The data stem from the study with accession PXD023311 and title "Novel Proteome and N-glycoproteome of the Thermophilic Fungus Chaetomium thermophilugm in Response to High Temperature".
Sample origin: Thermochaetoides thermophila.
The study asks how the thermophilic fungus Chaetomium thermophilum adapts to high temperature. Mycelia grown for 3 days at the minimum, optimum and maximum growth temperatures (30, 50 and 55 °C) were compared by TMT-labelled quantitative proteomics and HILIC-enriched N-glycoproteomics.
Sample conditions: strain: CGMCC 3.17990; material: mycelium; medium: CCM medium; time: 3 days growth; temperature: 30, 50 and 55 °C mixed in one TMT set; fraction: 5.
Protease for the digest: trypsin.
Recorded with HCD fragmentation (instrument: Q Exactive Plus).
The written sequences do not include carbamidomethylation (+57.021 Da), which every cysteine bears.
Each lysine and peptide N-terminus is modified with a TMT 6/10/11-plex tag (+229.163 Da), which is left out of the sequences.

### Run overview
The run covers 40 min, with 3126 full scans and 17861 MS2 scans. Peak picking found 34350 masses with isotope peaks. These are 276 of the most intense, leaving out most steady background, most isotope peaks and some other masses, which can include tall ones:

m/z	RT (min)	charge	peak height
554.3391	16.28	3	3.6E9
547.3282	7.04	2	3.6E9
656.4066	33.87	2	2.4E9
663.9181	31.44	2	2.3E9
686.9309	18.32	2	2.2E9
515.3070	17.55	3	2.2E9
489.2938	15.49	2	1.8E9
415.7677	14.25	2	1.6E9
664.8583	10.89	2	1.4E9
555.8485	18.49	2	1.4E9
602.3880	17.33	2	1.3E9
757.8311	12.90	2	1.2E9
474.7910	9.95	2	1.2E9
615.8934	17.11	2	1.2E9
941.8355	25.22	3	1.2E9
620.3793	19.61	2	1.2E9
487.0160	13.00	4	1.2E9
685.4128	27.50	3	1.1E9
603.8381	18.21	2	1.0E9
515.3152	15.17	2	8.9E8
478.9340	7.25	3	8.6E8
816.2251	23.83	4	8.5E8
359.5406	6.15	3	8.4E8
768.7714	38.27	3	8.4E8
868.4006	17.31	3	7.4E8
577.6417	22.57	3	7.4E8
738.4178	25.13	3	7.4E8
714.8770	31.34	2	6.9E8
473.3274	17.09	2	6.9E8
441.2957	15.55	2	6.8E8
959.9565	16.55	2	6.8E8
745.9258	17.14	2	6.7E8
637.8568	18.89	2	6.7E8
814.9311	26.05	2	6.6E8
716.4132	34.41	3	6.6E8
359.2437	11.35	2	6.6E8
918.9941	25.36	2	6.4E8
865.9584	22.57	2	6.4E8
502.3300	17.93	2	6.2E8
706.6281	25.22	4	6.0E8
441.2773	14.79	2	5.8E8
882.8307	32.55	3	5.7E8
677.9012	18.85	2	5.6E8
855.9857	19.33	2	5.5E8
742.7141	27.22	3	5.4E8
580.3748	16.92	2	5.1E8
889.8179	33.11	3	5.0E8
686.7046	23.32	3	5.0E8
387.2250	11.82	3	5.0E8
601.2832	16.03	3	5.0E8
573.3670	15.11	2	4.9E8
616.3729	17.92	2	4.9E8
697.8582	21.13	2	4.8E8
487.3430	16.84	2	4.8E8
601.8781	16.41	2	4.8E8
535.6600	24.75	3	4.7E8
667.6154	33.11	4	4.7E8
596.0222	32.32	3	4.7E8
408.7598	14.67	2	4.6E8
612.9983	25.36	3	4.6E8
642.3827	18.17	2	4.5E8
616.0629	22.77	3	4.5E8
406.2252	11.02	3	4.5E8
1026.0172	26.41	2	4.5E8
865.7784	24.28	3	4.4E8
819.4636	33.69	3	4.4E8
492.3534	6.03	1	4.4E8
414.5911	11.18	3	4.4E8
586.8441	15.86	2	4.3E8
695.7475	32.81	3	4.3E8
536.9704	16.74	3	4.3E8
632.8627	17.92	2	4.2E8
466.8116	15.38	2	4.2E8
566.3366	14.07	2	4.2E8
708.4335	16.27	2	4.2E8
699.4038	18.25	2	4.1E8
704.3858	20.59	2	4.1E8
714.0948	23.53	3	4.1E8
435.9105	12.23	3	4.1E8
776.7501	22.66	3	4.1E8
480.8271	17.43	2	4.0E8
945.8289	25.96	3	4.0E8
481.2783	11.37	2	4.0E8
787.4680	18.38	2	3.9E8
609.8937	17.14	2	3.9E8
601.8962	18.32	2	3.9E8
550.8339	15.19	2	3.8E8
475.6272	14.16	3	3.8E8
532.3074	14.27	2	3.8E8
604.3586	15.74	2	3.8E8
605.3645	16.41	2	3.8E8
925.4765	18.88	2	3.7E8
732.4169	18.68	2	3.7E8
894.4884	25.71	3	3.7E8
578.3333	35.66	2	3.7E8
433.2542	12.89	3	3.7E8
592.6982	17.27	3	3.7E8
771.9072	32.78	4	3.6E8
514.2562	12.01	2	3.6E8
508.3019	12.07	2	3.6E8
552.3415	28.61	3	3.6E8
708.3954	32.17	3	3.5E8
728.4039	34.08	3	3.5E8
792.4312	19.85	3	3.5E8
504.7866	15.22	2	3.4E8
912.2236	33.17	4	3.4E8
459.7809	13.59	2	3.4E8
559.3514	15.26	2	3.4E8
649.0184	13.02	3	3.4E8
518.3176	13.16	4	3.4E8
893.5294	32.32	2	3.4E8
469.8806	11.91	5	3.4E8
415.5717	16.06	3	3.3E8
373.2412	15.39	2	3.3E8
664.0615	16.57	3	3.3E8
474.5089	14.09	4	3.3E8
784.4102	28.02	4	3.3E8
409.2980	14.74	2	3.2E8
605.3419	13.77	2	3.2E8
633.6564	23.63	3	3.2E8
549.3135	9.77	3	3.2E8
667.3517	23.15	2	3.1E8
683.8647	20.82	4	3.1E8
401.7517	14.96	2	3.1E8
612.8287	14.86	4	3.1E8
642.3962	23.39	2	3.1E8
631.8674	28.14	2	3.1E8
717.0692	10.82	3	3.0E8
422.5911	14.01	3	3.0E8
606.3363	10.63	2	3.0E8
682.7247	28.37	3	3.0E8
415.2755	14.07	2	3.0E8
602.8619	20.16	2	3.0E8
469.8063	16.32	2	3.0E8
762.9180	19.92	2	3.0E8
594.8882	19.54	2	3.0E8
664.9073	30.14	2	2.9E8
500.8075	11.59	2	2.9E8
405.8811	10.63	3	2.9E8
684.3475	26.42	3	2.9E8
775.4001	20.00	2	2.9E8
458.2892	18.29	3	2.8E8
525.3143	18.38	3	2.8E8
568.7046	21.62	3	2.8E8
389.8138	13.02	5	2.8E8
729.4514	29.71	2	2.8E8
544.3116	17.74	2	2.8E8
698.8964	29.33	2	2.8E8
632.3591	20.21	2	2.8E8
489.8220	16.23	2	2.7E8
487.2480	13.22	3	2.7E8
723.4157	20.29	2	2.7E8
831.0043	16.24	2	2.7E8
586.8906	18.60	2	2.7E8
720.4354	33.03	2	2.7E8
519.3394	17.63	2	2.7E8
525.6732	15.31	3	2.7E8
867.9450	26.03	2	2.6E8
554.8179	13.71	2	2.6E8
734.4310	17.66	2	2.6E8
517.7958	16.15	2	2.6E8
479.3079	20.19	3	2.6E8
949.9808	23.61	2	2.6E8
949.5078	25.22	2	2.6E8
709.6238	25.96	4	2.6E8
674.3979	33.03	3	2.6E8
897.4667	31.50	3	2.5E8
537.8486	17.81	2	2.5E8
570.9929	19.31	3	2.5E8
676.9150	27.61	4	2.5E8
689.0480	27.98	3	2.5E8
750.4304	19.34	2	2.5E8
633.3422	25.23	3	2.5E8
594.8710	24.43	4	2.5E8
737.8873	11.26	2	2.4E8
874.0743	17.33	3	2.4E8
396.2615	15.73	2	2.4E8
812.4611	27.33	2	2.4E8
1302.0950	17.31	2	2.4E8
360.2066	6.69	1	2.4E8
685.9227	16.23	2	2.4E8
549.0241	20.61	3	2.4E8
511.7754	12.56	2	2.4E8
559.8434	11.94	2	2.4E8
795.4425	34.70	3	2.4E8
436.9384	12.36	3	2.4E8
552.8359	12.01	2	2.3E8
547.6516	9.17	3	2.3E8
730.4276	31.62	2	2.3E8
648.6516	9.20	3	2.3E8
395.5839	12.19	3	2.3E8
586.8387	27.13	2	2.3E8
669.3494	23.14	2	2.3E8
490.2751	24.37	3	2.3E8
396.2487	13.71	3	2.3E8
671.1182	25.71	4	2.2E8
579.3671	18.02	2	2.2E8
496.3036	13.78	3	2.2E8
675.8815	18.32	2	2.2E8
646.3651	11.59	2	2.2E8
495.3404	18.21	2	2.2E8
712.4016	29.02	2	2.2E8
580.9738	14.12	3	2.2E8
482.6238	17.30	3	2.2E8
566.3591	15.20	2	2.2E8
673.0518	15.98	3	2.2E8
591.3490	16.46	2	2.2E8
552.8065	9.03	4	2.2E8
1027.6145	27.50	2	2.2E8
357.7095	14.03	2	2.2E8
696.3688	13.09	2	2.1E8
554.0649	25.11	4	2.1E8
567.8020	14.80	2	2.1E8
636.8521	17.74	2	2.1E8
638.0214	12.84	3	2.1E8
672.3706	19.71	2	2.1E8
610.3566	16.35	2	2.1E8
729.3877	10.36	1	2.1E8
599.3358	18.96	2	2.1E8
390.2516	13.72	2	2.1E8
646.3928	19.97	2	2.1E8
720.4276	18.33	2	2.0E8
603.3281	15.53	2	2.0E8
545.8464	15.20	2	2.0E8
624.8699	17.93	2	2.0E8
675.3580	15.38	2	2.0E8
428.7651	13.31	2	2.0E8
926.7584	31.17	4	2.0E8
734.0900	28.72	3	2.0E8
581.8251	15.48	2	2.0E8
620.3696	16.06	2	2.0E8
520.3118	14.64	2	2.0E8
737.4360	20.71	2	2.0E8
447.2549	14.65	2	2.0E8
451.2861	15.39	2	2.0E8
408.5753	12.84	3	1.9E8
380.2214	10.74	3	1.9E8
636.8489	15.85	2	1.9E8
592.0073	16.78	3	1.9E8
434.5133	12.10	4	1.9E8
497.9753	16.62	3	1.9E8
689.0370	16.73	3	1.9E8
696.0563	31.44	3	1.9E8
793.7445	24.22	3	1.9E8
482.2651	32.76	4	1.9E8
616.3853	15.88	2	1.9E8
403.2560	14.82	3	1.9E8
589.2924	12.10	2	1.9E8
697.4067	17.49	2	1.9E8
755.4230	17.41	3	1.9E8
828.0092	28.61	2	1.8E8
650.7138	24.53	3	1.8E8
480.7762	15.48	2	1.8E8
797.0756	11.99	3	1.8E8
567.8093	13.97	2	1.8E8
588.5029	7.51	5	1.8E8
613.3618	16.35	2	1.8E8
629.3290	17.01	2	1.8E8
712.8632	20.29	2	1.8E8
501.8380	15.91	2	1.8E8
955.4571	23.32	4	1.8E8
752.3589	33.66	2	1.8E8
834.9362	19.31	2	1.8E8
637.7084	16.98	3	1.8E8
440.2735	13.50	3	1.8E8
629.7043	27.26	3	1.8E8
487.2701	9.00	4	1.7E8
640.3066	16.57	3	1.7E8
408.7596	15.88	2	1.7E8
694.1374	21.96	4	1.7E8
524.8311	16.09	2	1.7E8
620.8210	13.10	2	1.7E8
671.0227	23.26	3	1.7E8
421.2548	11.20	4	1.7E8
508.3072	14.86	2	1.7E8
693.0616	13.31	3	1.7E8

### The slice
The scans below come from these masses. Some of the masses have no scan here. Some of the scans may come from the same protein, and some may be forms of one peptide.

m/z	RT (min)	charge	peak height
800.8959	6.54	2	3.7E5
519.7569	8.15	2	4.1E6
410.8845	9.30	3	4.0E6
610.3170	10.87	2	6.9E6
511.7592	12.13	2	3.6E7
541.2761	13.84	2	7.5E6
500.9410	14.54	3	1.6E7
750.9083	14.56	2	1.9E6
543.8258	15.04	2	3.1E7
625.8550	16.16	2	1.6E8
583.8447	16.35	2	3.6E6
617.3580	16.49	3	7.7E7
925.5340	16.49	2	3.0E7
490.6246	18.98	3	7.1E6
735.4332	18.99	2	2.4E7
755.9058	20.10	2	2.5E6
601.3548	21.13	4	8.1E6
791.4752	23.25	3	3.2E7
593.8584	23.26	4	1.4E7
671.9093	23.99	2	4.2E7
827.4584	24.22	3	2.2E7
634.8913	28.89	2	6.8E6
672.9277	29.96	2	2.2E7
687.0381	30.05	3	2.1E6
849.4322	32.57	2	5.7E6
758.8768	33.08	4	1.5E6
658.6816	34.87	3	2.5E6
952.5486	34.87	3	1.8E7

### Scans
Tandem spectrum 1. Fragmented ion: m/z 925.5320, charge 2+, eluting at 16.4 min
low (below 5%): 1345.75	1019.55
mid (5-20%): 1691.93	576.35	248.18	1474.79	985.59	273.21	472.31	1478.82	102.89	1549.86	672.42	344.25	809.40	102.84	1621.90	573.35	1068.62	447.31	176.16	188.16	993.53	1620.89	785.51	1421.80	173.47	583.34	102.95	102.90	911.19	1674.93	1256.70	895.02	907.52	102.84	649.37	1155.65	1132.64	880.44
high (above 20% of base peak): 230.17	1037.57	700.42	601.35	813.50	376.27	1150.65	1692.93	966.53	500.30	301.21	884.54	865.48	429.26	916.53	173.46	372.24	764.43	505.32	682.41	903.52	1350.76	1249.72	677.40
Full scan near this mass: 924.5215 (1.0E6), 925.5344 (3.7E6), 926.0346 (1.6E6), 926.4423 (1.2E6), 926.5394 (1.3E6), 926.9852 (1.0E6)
Assigned peaks:
  376.27 y1
  505.32 y2
  576.35 y3
  677.40 y4
  764.43 y5
  865.48 y6
  966.53 y7
  1037.57 y8
  1150.65 y9
  1249.72 y10
  1350.76 y11
  1421.80 y12
  1478.82 y13
  1549.86 y14
  301.21 b1
  372.24 b2
  429.26 b3
  500.30 b4
  601.35 b5
  700.42 b6
  813.50 b7
  884.54 b8
  985.59 b9
  1345.75 b13
  1474.79 b14
  1019.55 y8-H2O
  1132.64 y9-H2O
  583.34 b5-H2O
  682.41 b6-H2O
  1068.62 b10-H2O
  1155.65 b11-H2O
  1256.70 b12-H2O
  273.21 a1
  344.25 a2
  472.31 a4
  573.35 a5
  672.42 a6
  785.51 a7
  916.53 prec-H2O^2
  230.17 intact tag
Top candidate: AAGATVIATTSTAEK
Probability correct: 99%

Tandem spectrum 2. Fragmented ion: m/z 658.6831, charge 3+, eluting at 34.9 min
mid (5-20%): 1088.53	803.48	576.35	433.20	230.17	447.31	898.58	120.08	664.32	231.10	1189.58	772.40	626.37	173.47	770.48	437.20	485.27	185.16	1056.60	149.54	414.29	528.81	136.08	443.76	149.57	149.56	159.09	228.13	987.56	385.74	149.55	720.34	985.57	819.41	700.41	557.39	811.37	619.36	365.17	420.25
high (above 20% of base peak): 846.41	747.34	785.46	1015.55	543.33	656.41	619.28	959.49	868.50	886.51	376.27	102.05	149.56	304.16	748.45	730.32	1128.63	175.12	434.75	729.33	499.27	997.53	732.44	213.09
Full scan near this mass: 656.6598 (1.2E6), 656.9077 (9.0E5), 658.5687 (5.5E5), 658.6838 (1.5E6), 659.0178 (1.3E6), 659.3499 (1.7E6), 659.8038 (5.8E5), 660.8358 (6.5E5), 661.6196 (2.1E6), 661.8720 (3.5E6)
Assigned peaks:
  175.12 y1
  304.16 y2
  433.20 y3
  619.28 y4
  747.34 y5
  846.41 y6
  959.49 y7
  1088.53 y8
  1189.58 y9
  414.29 b2
  543.33 b3
  656.41 b4
  785.46 b5
  886.51 b6
  1015.55 b7
  1128.63 b8
  729.33 y5-H2O
  730.32 y5-NH3
  365.17 y5-H2O^2
  868.50 b6-H2O
  997.53 b7-H2O
  987.56 a7
  213.09 int(ET-H2O)
  228.13 int(VQ)
  231.10 int(ET)
  102.05 immonium E
  159.09 immonium W
  230.17 intact tag
Top candidate: IAELETELVQWEER
Probability correct: 99%

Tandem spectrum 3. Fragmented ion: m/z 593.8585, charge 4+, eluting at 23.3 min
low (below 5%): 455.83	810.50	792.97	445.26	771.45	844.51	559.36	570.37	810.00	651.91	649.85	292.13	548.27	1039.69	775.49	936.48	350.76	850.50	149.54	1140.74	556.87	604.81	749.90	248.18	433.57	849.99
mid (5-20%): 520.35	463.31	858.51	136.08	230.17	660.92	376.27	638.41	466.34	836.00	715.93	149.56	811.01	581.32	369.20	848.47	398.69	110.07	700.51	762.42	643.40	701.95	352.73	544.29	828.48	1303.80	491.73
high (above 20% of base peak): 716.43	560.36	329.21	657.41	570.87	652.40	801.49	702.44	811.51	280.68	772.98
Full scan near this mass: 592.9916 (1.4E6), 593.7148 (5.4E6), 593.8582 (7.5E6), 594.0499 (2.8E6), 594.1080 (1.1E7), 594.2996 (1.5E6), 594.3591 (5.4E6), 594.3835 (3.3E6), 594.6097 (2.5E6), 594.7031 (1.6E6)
Assigned peaks:
  376.27 y1
  463.31 y2
  560.36 y3
  280.68 y3^2
  657.41 y4
  329.21 y4^2
  771.45 y5
  828.48 y6
  700.51 b2
  350.76 b2^2
  455.83 b4^2
  1039.69 b5
  520.35 b5^2
  1140.74 b6
  570.87 b6^2
  1303.80 b7
  652.40 b7^2
  716.43 b8^2
  772.98 b9^2
  801.49 b10^2
  858.51 b11^2
  643.40 b7-H2O^2
  792.97 b10-NH3^2
  849.99 b11-NH3^2
  292.13 int(YQ)
  136.08 immonium Y
  230.17 intact tag
  850.50 b11-NH3^2 13C
Top candidate: LKPLETYQLGNPPSK
Probability correct: 99%

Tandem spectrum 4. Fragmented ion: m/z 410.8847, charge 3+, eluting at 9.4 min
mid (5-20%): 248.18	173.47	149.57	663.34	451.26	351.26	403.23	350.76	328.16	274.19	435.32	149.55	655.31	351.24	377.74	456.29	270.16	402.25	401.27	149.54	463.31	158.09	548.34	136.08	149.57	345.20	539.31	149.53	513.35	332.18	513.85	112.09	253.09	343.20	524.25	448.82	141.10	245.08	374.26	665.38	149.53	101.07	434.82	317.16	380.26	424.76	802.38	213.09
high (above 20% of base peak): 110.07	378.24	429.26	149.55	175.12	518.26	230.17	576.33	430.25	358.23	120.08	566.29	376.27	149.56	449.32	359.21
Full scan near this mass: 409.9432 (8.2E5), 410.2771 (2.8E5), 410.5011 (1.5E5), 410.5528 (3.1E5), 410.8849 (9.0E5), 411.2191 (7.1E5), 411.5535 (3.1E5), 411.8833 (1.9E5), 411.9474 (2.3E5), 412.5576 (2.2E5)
Assigned peaks:
  175.12 y1
  274.19 y2
  403.23 y3
  518.26 y4
  655.31 y5
  328.16 y5^2
  802.38 y6
  358.23 b1
  429.26 b2
  576.33 b3
  158.09 y1-NH3
  401.27 a2
  548.34 a3
  101.07 immonium Q
  110.07 immonium H
  112.09 immonium R-NH3
  120.08 immonium F
  230.17 intact tag
Top candidate: QAFHDEVR
Probability correct: 99%

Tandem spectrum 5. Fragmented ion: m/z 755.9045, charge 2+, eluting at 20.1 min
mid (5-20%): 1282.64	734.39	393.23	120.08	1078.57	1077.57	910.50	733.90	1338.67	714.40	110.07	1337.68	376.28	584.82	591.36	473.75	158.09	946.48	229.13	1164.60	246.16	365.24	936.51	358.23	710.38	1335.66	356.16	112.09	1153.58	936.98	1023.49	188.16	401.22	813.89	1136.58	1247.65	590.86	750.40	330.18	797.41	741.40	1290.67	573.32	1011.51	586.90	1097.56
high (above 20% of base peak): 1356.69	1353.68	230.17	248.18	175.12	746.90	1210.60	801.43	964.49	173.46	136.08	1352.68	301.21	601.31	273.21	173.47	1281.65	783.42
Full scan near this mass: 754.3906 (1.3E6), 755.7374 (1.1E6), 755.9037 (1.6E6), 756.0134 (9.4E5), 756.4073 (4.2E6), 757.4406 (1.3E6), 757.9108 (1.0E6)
Assigned peaks:
  175.12 y1
  246.16 y2
  710.38 y6
  797.41 y7
  910.50 y8
  1153.58 y11
  1210.60 y12
  301.21 b1
  358.23 b2
  601.31 b5
  714.40 b6
  801.43 b7
  964.49 b8
  1077.57 b9
  1164.60 b10
  158.09 y1-NH3
  229.13 y2-NH3
  330.18 y3-NH3
  783.42 b7-H2O
  946.48 b8-H2O
  1247.65 b11-H2O
  273.21 a1
  573.32 a5
  746.90 prec-H2O^2
  112.09 immonium R-NH3
  136.08 immonium Y
  230.17 intact tag
  1078.57 b9 13C
Top candidate: AGGGELSYLSTAR
Probability correct: 99%

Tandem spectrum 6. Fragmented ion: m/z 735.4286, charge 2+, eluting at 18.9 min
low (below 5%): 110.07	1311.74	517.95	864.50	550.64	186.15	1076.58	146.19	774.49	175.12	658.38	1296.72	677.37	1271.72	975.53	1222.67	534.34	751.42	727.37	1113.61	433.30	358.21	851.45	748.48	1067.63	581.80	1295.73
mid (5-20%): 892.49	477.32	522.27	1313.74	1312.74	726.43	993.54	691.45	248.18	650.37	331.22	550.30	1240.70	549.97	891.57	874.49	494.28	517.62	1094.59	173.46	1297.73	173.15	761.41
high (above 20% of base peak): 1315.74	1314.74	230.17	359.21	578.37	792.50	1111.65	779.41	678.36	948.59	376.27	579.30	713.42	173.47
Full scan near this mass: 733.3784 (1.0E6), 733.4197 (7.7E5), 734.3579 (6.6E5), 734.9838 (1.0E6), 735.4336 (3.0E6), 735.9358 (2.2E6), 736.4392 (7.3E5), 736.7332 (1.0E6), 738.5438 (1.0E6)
Assigned peaks:
  376.27 y1
  477.32 y2
  578.37 y3
  691.45 y4
  792.50 y5
  891.57 y6
  948.59 y7
  1111.65 y8
  359.21 b1
  522.27 b2
  579.30 b3
  678.36 b4
  779.41 b5
  892.49 b6
  993.54 b7
  1094.59 b8
  774.49 y5-H2O
  761.41 b5-H2O
  874.49 b6-H2O
  975.53 b7-H2O
  1076.58 b8-H2O
  331.22 a1
  494.28 a2
  650.37 a4
  751.42 a5
  864.50 a6
  726.43 prec-H2O^2
  230.17 intact tag
Top candidate: EYGVTITTK
Probability correct: 90%

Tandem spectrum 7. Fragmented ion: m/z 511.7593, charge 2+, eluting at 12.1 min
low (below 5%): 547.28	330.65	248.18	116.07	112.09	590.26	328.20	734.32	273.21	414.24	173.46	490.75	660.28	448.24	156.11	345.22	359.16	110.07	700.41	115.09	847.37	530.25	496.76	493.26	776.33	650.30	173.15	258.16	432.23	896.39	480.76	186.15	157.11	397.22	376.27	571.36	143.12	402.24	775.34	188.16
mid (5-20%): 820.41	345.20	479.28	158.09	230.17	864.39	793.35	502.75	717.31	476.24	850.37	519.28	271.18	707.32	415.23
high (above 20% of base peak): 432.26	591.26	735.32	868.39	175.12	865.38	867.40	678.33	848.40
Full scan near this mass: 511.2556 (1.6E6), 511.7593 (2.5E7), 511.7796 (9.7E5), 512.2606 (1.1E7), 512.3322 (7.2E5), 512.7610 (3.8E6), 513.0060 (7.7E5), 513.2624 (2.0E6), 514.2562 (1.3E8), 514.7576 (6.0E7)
Assigned peaks:
  175.12 y1
  345.22 y3
  432.26 y4
  547.28 y5
  678.33 y6
  345.20 b1
  476.24 b2
  591.26 b3
  735.32 b5
  848.40 b6
  157.11 y1-H2O
  158.09 y1-NH3
  271.18 y2-NH3
  328.20 y3-NH3
  414.24 y4-H2O
  415.23 y4-NH3
  530.25 y5-NH3
  660.28 b4-H2O
  717.31 b5-H2O
  448.24 a2
  707.32 a5
  820.41 a6
  502.75 prec-H2O^2
  112.09 immonium R-NH3
  230.17 intact tag
Top candidate: DMDSGLR
Probability correct: 99%

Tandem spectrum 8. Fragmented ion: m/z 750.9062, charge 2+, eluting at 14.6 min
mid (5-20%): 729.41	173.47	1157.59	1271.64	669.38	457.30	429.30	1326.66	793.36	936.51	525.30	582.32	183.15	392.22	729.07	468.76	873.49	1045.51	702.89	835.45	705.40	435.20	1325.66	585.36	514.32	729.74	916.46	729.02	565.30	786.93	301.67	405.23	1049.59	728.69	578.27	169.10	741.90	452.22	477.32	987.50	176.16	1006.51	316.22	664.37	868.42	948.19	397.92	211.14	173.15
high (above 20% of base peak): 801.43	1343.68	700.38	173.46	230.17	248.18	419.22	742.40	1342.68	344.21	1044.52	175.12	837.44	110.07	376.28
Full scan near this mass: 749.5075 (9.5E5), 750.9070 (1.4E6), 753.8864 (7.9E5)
Assigned peaks:
  175.12 y1
  452.22 y3
  565.30 y4
  664.37 y5
  801.43 y6
  916.46 y7
  987.50 y8
  1044.52 y9
  1157.59 y10
  344.21 b1
  457.30 b2
  514.32 b3
  585.36 b4
  700.38 b5
  837.44 b6
  419.22 b6^2
  936.51 b7
  468.76 b7^2
  1049.59 b8
  525.30 b8^2
  582.32 b9^2
  435.20 y3-NH3
  316.22 a1
  429.30 a2
  741.90 prec-H2O^2
  742.40 prec-NH3^2
  110.07 immonium H
  230.17 intact tag
Top candidate: NLGADHVINYR
Probability correct: 99%

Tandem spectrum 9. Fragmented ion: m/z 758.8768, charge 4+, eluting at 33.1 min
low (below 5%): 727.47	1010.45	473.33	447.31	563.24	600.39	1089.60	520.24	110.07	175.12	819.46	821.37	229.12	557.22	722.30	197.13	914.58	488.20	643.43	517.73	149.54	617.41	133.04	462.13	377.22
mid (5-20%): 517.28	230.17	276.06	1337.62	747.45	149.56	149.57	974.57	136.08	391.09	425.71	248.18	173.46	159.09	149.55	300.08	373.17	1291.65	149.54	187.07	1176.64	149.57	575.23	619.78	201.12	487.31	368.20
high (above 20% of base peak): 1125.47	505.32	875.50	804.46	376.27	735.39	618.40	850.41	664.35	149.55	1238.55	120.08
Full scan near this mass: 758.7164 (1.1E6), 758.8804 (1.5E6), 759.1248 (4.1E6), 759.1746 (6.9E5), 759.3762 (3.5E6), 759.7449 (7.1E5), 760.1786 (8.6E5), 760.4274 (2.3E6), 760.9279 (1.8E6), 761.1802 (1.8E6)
Assigned peaks:
  376.27 y1
  505.32 y2
  618.40 y3
  747.45 y4
  804.46 y5
  875.50 y6
  974.57 y7
  1089.60 y8
  1176.64 y9
  1291.65 y10
  517.28 b3
  664.35 b4
  735.39 b5
  850.41 b6
  1010.45 b7
  1125.47 b8
  1238.55 b9
  1337.62 b10
  487.31 y2-H2O
  600.39 y3-H2O
  187.07 int(AD)
  201.12 int(DI-CO)
  229.12 int(DI)
  276.06 int(DC)
  373.17 int(SGLD)
  391.09 int(DCD)
  462.13 int(ADCD)
  120.08 immonium F
  133.04 immonium C(cam)
  230.17 intact tag
Top candidate: ASEFADCDIVFSGLDSDVAGEIEK
Probability correct: 99%

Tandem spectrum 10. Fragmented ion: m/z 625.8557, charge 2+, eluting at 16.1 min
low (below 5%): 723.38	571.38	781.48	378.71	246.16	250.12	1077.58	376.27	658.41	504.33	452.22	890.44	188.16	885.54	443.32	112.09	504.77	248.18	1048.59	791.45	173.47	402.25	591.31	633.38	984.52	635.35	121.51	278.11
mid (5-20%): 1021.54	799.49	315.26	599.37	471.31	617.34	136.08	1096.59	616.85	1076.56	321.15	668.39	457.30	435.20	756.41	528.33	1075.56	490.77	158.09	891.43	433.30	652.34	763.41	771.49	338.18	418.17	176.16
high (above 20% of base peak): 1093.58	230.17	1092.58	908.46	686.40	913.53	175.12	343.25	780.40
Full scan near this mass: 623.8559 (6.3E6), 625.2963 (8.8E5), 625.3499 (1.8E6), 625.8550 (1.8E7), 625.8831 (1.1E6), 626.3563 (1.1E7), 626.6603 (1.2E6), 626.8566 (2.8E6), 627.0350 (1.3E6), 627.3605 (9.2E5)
Assigned peaks:
  175.12 y1
  338.18 y2
  452.22 y3
  652.34 y5
  723.38 y6
  780.40 y7
  908.46 y8
  343.25 b1
  471.31 b2
  528.33 b3
  599.37 b4
  686.40 b5
  799.49 b6
  913.53 b7
  158.09 y1-NH3
  321.15 y2-NH3
  435.20 y3-NH3
  890.44 y8-H2O
  891.43 y8-NH3
  668.39 b5-H2O
  781.48 b6-H2O
  315.26 a1
  443.32 a2
  571.38 a4
  658.41 a5
  771.49 a6
  885.54 a7
  616.85 prec-H2O^2
  617.34 prec-NH3^2
  250.12 int(NY-CO)
  278.11 int(NY)
  112.09 immonium R-NH3
  136.08 immonium Y
  230.17 intact tag
Top candidate: LQGASINYR
Probability correct: 99%

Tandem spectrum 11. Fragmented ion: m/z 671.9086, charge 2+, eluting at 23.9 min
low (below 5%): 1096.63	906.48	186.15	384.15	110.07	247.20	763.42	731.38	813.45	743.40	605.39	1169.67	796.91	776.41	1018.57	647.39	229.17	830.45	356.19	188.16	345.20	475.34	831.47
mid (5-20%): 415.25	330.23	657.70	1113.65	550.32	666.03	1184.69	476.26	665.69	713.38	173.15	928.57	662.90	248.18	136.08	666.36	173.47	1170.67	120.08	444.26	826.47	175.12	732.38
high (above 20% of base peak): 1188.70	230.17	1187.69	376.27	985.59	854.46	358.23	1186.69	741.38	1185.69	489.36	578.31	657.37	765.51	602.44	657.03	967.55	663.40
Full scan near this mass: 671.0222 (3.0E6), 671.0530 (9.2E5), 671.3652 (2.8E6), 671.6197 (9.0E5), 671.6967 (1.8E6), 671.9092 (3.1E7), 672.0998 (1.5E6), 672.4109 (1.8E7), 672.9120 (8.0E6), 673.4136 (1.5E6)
Assigned peaks:
  376.27 y1
  489.36 y2
  602.44 y3
  765.51 y4
  928.57 y5
  985.59 y6
  358.23 b1
  415.25 b2
  578.31 b3
  741.38 b4
  854.46 b5
  967.55 b6
  330.23 a1
  550.32 a3
  713.38 a4
  826.47 a5
  662.90 prec-H2O^2
  663.40 prec-NH3^2
  384.15 int(GYY)
  136.08 immonium Y
  230.17 intact tag
Top candidate: QGYYLLK
Probability correct: 99%

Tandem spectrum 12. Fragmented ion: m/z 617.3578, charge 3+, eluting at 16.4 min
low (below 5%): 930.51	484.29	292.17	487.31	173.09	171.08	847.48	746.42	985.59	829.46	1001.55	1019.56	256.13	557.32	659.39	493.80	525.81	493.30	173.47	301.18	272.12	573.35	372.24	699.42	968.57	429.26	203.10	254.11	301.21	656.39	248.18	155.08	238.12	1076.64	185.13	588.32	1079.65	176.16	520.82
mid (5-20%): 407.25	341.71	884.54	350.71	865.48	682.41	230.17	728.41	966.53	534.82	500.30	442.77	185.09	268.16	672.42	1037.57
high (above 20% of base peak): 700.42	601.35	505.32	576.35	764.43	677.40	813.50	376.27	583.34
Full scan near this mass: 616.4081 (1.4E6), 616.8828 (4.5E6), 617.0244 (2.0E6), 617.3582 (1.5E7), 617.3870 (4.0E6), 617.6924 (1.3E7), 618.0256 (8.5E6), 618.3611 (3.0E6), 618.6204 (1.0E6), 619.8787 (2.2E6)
The same neutral mass as scan 1, in a different charge state and at about the same time. Shared peaks include scan 1's y1, y2, y3, y4, y5, y6, y7 and y8.
Assigned peaks:
  376.27 y1
  505.32 y2
  576.35 y3
  677.40 y4
  764.43 y5
  865.48 y6
  966.53 y7
  1037.57 y8
  301.21 b1
  372.24 b2
  429.26 b3
  500.30 b4
  601.35 b5
  700.42 b6
  813.50 b7
  884.54 b8
  985.59 b9
  487.31 y2-H2O
  659.39 y4-H2O
  746.42 y5-H2O
  847.48 y6-H2O
  1019.56 y8-H2O
  583.34 b5-H2O
  682.41 b6-H2O
  573.35 a5
  672.42 a6
  155.08 int(AT-H2O)
  173.09 int(AT)
  185.09 int(TT-H2O)
  185.13 int(IA)
  203.10 int(TT)
  230.17 intact tag
Top candidate: AAGATVIATTSTAEK
Probability correct: 99%

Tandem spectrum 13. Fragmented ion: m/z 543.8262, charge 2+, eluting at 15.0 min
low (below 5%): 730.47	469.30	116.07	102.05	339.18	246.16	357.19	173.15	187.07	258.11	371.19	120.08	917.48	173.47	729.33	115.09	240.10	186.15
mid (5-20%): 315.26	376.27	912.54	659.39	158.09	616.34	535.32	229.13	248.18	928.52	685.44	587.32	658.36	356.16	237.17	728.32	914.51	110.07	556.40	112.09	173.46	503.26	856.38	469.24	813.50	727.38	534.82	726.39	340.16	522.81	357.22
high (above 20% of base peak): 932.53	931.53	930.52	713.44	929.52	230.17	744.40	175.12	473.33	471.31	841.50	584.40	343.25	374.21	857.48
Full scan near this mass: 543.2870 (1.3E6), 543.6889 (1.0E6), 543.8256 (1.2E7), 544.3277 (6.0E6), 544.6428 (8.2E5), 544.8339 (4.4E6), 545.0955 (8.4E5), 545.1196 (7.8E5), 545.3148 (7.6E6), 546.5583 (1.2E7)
Assigned peaks:
  175.12 y1
  246.16 y2
  374.21 y3
  503.26 y4
  616.34 y5
  744.40 y6
  343.25 b1
  471.31 b2
  584.40 b3
  713.44 b4
  841.50 b5
  912.54 b6
  158.09 y1-NH3
  229.13 y2-NH3
  357.19 y3-NH3
  726.39 y6-H2O
  727.38 y6-NH3
  315.26 a1
  556.40 a3
  685.44 a4
  813.50 a5
  534.82 prec-H2O^2
  535.32 prec-NH3^2
  371.19 int(QLE)
  102.05 immonium E
  112.09 immonium R-NH3
  230.17 intact tag
Top candidate: IQLEQAR
Probability correct: 99%

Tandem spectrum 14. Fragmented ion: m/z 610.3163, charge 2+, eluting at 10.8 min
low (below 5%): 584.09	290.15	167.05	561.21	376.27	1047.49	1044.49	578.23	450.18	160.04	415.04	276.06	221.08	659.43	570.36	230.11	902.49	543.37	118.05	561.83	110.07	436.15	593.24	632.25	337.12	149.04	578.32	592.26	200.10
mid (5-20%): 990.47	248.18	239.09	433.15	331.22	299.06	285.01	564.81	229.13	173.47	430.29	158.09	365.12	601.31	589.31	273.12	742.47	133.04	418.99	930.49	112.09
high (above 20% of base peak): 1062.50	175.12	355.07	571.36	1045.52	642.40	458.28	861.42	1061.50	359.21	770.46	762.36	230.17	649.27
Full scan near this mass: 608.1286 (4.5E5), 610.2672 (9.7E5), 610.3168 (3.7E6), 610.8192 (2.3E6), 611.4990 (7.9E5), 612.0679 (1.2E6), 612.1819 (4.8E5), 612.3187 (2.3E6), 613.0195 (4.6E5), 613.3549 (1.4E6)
Assigned peaks:
  175.12 y1
  290.15 y2
  450.18 y3
  578.23 y4
  649.27 y5
  762.36 y6
  861.42 y7
  359.21 b1
  458.28 b2
  571.36 b3
  642.40 b4
  770.46 b5
  930.49 b6
  1045.52 b7
  158.09 y1-NH3
  273.12 y2-NH3
  433.15 y3-NH3
  561.21 y4-NH3
  632.25 y5-NH3
  331.22 a1
  430.29 a2
  543.37 a3
  742.47 a5
  902.49 a6
  601.31 prec-H2O^2
  200.10 int(AQ)
  276.06 int(CD)
  112.09 immonium R-NH3
  133.04 immonium C(cam)
  230.17 intact tag
Top candidate: EVIAQCDR
Probability correct: 99%

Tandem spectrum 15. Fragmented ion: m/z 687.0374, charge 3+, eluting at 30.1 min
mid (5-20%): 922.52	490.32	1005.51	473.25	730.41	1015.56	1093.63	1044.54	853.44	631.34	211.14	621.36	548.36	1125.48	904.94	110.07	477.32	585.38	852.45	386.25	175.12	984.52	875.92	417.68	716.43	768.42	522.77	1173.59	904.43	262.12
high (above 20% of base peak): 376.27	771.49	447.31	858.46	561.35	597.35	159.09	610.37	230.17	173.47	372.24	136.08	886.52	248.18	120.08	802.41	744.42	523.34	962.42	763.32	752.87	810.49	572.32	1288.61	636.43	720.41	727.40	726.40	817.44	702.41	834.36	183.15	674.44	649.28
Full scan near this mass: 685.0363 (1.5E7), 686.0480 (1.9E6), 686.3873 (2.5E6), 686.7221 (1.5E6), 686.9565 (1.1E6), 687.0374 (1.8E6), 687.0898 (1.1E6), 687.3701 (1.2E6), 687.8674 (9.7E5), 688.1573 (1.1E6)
Assigned peaks:
  376.27 y1
  447.31 y2
  561.35 y3
  674.44 y4
  771.49 y5
  386.25 y5^2
  886.52 y6
  1015.56 y7
  372.24 b2
  597.35 b4
  744.42 b5
  858.46 b6
  1044.54 b7
  1173.59 b8
  1288.61 b9
  727.40 b5-NH3
  716.43 a5
  183.15 int(PL-CO)
  211.14 int(PL)
  262.12 int(FN)
  120.08 immonium F
  159.09 immonium W
  230.17 intact tag
Top candidate: AAPQFNWEDPLNAK
Probability correct: 99%

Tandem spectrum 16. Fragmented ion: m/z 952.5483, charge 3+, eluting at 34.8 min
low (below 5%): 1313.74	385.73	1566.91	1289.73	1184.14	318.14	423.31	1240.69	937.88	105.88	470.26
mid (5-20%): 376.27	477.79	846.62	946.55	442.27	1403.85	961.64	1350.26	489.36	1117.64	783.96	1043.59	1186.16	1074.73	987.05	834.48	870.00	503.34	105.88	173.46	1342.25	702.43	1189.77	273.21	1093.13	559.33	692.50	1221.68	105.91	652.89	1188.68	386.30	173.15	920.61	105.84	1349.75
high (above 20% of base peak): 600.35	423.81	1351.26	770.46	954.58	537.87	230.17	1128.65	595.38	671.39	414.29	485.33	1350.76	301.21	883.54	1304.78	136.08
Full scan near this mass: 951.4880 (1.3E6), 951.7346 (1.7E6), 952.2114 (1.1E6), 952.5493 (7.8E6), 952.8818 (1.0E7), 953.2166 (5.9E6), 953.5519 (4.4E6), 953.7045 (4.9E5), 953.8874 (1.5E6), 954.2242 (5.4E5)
Assigned peaks:
  376.27 y1
  489.36 y2
  846.62 y3
  423.81 y3^2
  961.64 y4
  1074.73 y5
  537.87 y5^2
  595.38 y6^2
  1304.78 y7
  652.89 y7^2
  1403.85 y8
  702.43 y8^2
  1566.91 y9
  783.96 y9^2
  834.48 y10^2
  870.00 y11^2
  987.05 y13^2
  1043.59 y14^2
  1093.13 y15^2
  1128.65 y16^2
  1186.16 y17^2
  1221.68 y18^2
  301.21 b1
  414.29 b2
  485.33 b3
  600.35 b4
  671.39 b5
  770.46 b6
  883.54 b7
  954.58 b8
  1117.64 b9
  1188.68 b10
  1289.73 b11
  1184.14 b18^2
  1240.69 b19^2
  273.21 a1
  386.30 a2
  946.55 prec-H2O^3
  136.08 immonium Y
  230.17 intact tag
Top candidate: ALAN[+0.9840]AVLAYATYVDDLDKLK
Probability correct: 99%

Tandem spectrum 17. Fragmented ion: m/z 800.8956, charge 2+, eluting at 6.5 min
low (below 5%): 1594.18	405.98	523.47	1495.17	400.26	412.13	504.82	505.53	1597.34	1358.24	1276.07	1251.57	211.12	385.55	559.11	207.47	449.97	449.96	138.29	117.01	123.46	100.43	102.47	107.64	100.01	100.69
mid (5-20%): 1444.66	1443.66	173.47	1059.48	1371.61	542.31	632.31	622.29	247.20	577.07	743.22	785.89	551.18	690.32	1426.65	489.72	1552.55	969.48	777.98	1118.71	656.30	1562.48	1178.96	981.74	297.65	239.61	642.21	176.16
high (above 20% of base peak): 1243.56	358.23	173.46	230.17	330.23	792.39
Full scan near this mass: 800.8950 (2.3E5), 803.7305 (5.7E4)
Assigned peaks:
  632.31 y7
  1059.48 y11
  1243.56 y13
  622.29 y13^2
  358.23 b1
  542.31 b3
  969.48 b7
  330.23 a1
  792.39 prec-NH3^2
  230.17 intact tag
Top candidate: QPSPSNEGQAGSGR
Probability correct: 90%

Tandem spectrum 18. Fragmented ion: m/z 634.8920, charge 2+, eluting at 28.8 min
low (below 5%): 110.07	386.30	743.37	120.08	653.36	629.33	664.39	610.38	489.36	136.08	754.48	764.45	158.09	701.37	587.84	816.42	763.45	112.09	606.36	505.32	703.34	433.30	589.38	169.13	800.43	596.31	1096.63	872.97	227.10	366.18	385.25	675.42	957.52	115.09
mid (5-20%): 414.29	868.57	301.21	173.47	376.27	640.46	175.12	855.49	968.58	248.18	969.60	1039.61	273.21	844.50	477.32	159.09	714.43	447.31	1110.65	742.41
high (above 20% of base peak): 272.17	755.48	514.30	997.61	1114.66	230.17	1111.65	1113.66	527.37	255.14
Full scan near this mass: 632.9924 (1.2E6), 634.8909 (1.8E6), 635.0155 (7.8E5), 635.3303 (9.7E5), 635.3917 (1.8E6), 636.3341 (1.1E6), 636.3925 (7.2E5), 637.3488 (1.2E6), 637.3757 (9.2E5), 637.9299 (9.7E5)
Assigned peaks:
  175.12 y1
  272.17 y2
  514.30 y4
  629.33 y5
  742.41 y6
  855.49 y7
  968.58 y8
  301.21 b1
  414.29 b2
  527.37 b3
  640.46 b4
  755.48 b5
  868.57 b6
  997.61 b7
  158.09 y1-NH3
  255.14 y2-NH3
  273.21 a1
  386.30 a2
  227.10 int(EP)
  112.09 immonium R-NH3
  230.17 intact tag
Top candidate: AILIDLEPR
Probability correct: 99%

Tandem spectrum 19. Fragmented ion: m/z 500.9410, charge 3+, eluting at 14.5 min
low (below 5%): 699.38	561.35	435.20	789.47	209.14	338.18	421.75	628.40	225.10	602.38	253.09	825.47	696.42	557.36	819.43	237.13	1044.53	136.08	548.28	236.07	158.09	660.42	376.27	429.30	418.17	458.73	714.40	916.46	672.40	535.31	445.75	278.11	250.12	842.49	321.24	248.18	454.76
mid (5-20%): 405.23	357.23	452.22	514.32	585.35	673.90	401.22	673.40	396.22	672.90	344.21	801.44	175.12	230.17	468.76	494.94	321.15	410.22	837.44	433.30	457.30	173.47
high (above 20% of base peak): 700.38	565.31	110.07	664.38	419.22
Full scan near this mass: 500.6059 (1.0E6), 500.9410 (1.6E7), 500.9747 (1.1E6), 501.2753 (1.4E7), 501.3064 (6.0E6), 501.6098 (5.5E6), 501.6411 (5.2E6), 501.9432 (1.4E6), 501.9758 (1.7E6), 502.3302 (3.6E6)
The same neutral mass as scan 8, at another charge and at about the same time. The peaks in common include that scan's b7^2, y1, y3, y4, y5, y6, y7 and y9.
Assigned peaks:
  175.12 y1
  338.18 y2
  452.22 y3
  565.31 y4
  664.38 y5
  801.44 y6
  401.22 y6^2
  916.46 y7
  458.73 y7^2
  1044.53 y9
  344.21 b1
  457.30 b2
  514.32 b3
  585.35 b4
  700.38 b5
  837.44 b6
  419.22 b6^2
  468.76 b7^2
  158.09 y1-NH3
  321.15 y2-NH3
  435.20 y3-NH3
  548.28 y4-NH3
  819.43 b6-H2O
  410.22 b6-H2O^2
  429.30 a2
  557.36 a4
  494.94 prec-H2O^3
  209.14 int(HV-CO)
  225.10 int(DH-CO)
  237.13 int(HV)
  250.12 int(NY-CO)
  253.09 int(DH)
  278.11 int(NY)
  110.07 immonium H
  136.08 immonium Y
  230.17 intact tag
Top candidate: NLGADHVINYR
Probability correct: 99%

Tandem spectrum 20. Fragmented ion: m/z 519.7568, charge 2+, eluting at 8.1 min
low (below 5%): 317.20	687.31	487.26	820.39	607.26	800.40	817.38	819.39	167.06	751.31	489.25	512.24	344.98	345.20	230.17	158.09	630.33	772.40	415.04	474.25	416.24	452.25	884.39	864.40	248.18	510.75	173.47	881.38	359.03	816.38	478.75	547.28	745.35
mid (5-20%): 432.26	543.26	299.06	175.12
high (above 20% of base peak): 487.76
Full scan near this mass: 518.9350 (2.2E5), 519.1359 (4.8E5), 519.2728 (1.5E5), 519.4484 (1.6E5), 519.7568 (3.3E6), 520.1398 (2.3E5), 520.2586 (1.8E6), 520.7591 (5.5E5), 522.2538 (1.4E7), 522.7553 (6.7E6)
Relative to scan 7, this peptide measures about 16.00 Da heavier. Shared peaks include scan 7's b1, y1, y4 and y5. Shifted by that mass: that scan's b3 to 607.26, b5 to 751.31, b6 to 864.40.
Assigned peaks:
  175.12 y1
  432.26 y4
  547.28 y5
  345.20 b1
  607.26 b3
  751.31 b5
  864.40 b6
  158.09 y1-NH3
  543.26 b3-CH4SO
  687.31 b5-CH4SO
  800.40 b6-CH4SO
  317.20 a1
  487.76 prec-CH4SO^2
  510.75 prec-H2O^2
  230.17 intact tag
Top candidate: DM[+15.9949]DSGLR
Probability correct: 99%

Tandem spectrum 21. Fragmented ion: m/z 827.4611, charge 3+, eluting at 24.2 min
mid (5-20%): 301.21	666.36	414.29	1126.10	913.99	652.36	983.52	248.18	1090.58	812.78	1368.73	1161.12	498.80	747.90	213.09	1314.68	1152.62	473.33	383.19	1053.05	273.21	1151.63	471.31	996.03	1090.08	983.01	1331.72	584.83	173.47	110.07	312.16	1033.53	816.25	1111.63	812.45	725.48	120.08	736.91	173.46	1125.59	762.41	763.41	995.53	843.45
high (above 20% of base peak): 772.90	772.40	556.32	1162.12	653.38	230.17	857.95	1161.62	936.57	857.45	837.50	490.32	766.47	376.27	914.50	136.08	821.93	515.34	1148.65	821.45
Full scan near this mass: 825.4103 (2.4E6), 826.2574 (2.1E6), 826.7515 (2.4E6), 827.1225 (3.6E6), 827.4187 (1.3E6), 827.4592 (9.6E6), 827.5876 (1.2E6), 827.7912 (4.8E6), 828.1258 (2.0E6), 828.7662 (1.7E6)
Assigned peaks:
  376.27 y1
  490.32 y2
  653.38 y3
  766.47 y4
  837.50 y5
  936.57 y6
  1148.65 y8
  1368.73 y10
  983.01 y15^2
  1033.53 y16^2
  1090.08 y17^2
  301.21 b1
  414.29 b2
  515.34 b3
  725.48 b5
  498.80 b7^2
  1111.63 b8
  556.32 b8^2
  584.83 b9^2
  1331.72 b10
  666.36 b10^2
  772.40 b12^2
  821.93 b13^2
  857.45 b14^2
  913.99 b15^2
  995.53 b16^2
  1151.63 b9-NH3
  1314.68 b10-NH3
  273.21 a1
  821.45 prec-NH3^3
  213.09 int(PD)
  312.16 int(PDV)
  383.19 int(PDVA)
  136.08 immonium Y
  230.17 intact tag
  772.90 b12^2 13C
  857.95 b14^2 13C
  914.50 b15^2 13C
  983.52 y15^2 13C
  996.03 b16^2 13C
  1090.58 y17^2 13C
Top candidate: ALTPIRDDGYPDVAIYNK isolated at M+1
Probability correct: 99%

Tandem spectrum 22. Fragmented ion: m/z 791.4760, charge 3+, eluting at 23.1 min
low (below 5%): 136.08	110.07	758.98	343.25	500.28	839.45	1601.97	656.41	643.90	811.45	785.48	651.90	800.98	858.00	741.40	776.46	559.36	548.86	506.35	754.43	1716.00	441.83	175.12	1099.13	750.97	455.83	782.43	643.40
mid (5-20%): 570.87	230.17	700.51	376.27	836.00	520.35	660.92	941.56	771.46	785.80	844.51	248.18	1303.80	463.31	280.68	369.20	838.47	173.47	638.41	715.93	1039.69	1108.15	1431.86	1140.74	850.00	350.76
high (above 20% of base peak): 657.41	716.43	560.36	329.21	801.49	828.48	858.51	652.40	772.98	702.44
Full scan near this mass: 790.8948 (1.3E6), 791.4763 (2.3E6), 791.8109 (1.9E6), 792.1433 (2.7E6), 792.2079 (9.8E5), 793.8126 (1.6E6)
Same neutral mass as scan 3, at another charge and at about the same time. Recurring here: that scan's y1, y2, y3, y3^2, y4, y4^2, y5 and y6.
Assigned peaks:
  376.27 y1
  463.31 y2
  560.36 y3
  280.68 y3^2
  657.41 y4
  329.21 y4^2
  771.46 y5
  828.48 y6
  941.56 y7
  343.25 b1
  700.51 b2
  350.76 b2^2
  455.83 b4^2
  1039.69 b5
  520.35 b5^2
  1140.74 b6
  570.87 b6^2
  1303.80 b7
  652.40 b7^2
  1431.86 b8
  716.43 b8^2
  772.98 b9^2
  1601.97 b10
  801.49 b10^2
  1716.00 b11
  858.51 b11^2
  754.43 y5-NH3
  811.45 y6-NH3
  643.40 b7-H2O^2
  850.00 b11-NH3^2
  785.48 prec-H2O^3
  785.80 prec-NH3^3
  136.08 immonium Y
  230.17 intact tag
  643.90 b7-H2O^2 13C
Top candidate: LKPLETYQLGNPPSK
Probability correct: 99%

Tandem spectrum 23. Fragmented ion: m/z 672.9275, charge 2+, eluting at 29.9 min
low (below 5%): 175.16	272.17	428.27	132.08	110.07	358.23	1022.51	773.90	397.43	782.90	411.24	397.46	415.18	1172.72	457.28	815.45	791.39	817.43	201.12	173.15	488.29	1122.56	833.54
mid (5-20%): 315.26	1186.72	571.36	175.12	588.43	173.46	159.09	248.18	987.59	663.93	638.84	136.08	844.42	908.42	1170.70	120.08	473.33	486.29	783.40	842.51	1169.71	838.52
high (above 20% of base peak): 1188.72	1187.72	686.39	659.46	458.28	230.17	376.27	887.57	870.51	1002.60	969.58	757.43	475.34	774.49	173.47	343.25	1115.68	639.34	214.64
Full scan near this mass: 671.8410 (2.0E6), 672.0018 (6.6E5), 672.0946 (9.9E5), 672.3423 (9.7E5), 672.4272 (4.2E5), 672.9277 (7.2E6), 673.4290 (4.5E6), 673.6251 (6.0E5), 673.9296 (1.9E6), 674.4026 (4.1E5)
Assigned peaks:
  376.27 y1
  475.34 y2
  588.43 y3
  659.46 y4
  774.49 y5
  887.57 y6
  1002.60 y7
  343.25 b1
  458.28 b2
  571.36 b3
  686.39 b4
  757.43 b5
  870.51 b6
  969.58 b7
  315.26 a1
  842.51 a6
  663.93 prec-H2O^2
  415.18 int(DIDA)
  230.17 intact tag
Top candidate: IDIDALVK
Probability correct: 99%

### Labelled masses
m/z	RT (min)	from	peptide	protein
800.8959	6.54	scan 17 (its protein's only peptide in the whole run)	QPSPSNEGQAGSGR	Autophagy-related protein 13 (G0SAH5) (rests on one peptide)
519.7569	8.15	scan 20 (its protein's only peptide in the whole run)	DM[+15.9949]DSGLR	Putative VAMP-associated protein (G0SEG6) (rests on one peptide)
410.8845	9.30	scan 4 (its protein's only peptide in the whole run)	QAFHDEVR	Indoleamine 2,3-dioxygenase-like protein (G0SFY8) (rests on one peptide)
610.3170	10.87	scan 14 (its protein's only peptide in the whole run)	EVIAQCDR	Putative transcription initiation factor (G0S527) (rests on one peptide)
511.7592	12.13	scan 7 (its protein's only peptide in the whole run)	DMDSGLR	Putative VAMP-associated protein (G0SEG6) (rests on one peptide)
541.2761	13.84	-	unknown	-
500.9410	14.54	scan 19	NLGADHVINYR	Alcohol dehydrogenase-like protein (G0SB93)
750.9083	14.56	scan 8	NLGADHVINYR	Alcohol dehydrogenase-like protein (G0SB93)
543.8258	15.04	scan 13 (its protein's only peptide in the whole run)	IQLEQAR	Uncharacterized protein (G0S9T7) (rests on one peptide)
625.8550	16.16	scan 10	LQGASINYR	Alcohol dehydrogenase-like protein (G0SB93)
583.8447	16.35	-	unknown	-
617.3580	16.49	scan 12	AAGATVIATTSTAEK	Alcohol dehydrogenase-like protein (G0SB93)
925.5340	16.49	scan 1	AAGATVIATTSTAEK	Alcohol dehydrogenase-like protein (G0SB93)
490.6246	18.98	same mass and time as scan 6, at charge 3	EYGVTITTK	nitric oxide dioxygenase (G0S336)
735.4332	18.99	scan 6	EYGVTITTK	nitric oxide dioxygenase (G0S336)
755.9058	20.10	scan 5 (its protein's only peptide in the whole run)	AGGGELSYLSTAR	CASTOR ACT domain-containing protein (G0S838) (rests on one peptide)
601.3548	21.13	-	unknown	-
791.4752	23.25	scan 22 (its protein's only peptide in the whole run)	LKPLETYQLGNPPSK	Uncharacterized protein (G0S9R2) (rests on one peptide)
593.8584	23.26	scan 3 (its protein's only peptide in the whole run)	LKPLETYQLGNPPSK	Uncharacterized protein (G0S9R2) (rests on one peptide)
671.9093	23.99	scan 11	QGYYLLK	glutaryl-CoA dehydrogenase (ETF) (G0S2B8)
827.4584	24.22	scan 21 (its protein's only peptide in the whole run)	ALTPIRDDGYPDVAIYNK isolated at M+1	Sugar phosphate phosphatase (G0SH40) (rests on one peptide)
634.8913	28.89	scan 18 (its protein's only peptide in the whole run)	AILIDLEPR	Tubulin gamma chain (G0S9I5) (rests on one peptide)
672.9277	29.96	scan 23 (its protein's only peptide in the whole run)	IDIDALVK	Uncharacterized protein (G0S8P4) (rests on one peptide)
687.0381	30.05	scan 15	AAPQFNWEDPLNAK	glutaryl-CoA dehydrogenase (ETF) (G0S2B8)
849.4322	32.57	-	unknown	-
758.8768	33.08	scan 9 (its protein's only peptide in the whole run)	ASEFADCDIVFSGLDSDVAGEIEK	Aspartate-semialdehyde dehydrogenase (G0S1T1) (rests on one peptide)
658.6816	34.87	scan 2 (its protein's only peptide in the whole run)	IAELETELVQWEER	Putative kinesin family protein (G0RZW3) (rests on one peptide)
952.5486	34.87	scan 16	ALAN[+0.9840]AVLAYATYVDDLDKLK	nitric oxide dioxygenase (G0S336)

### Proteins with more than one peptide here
- Scans 1, 8, 10, 12 and 19: 3 peptides of Alcohol dehydrogenase-like protein (CTHT_0049370, G0SB93, Chaetomium thermophilum). These scans cover residues 41-49, 189-203 and 209-219 of its 346 residues.
- Scans 6 and 16: 2 peptides of nitric oxide dioxygenase (CTHT_0019520, G0S336, Chaetomium thermophilum). These scans cover residues 22-30 and 59-78 of its 421 residues.
- Scans 11 and 15: 2 peptides of glutaryl-CoA dehydrogenase (ETF) (CTHT_0016680, G0S2B8, Chaetomium thermophilum). These scans cover residues 31-44 and 189-195 of its 428 residues.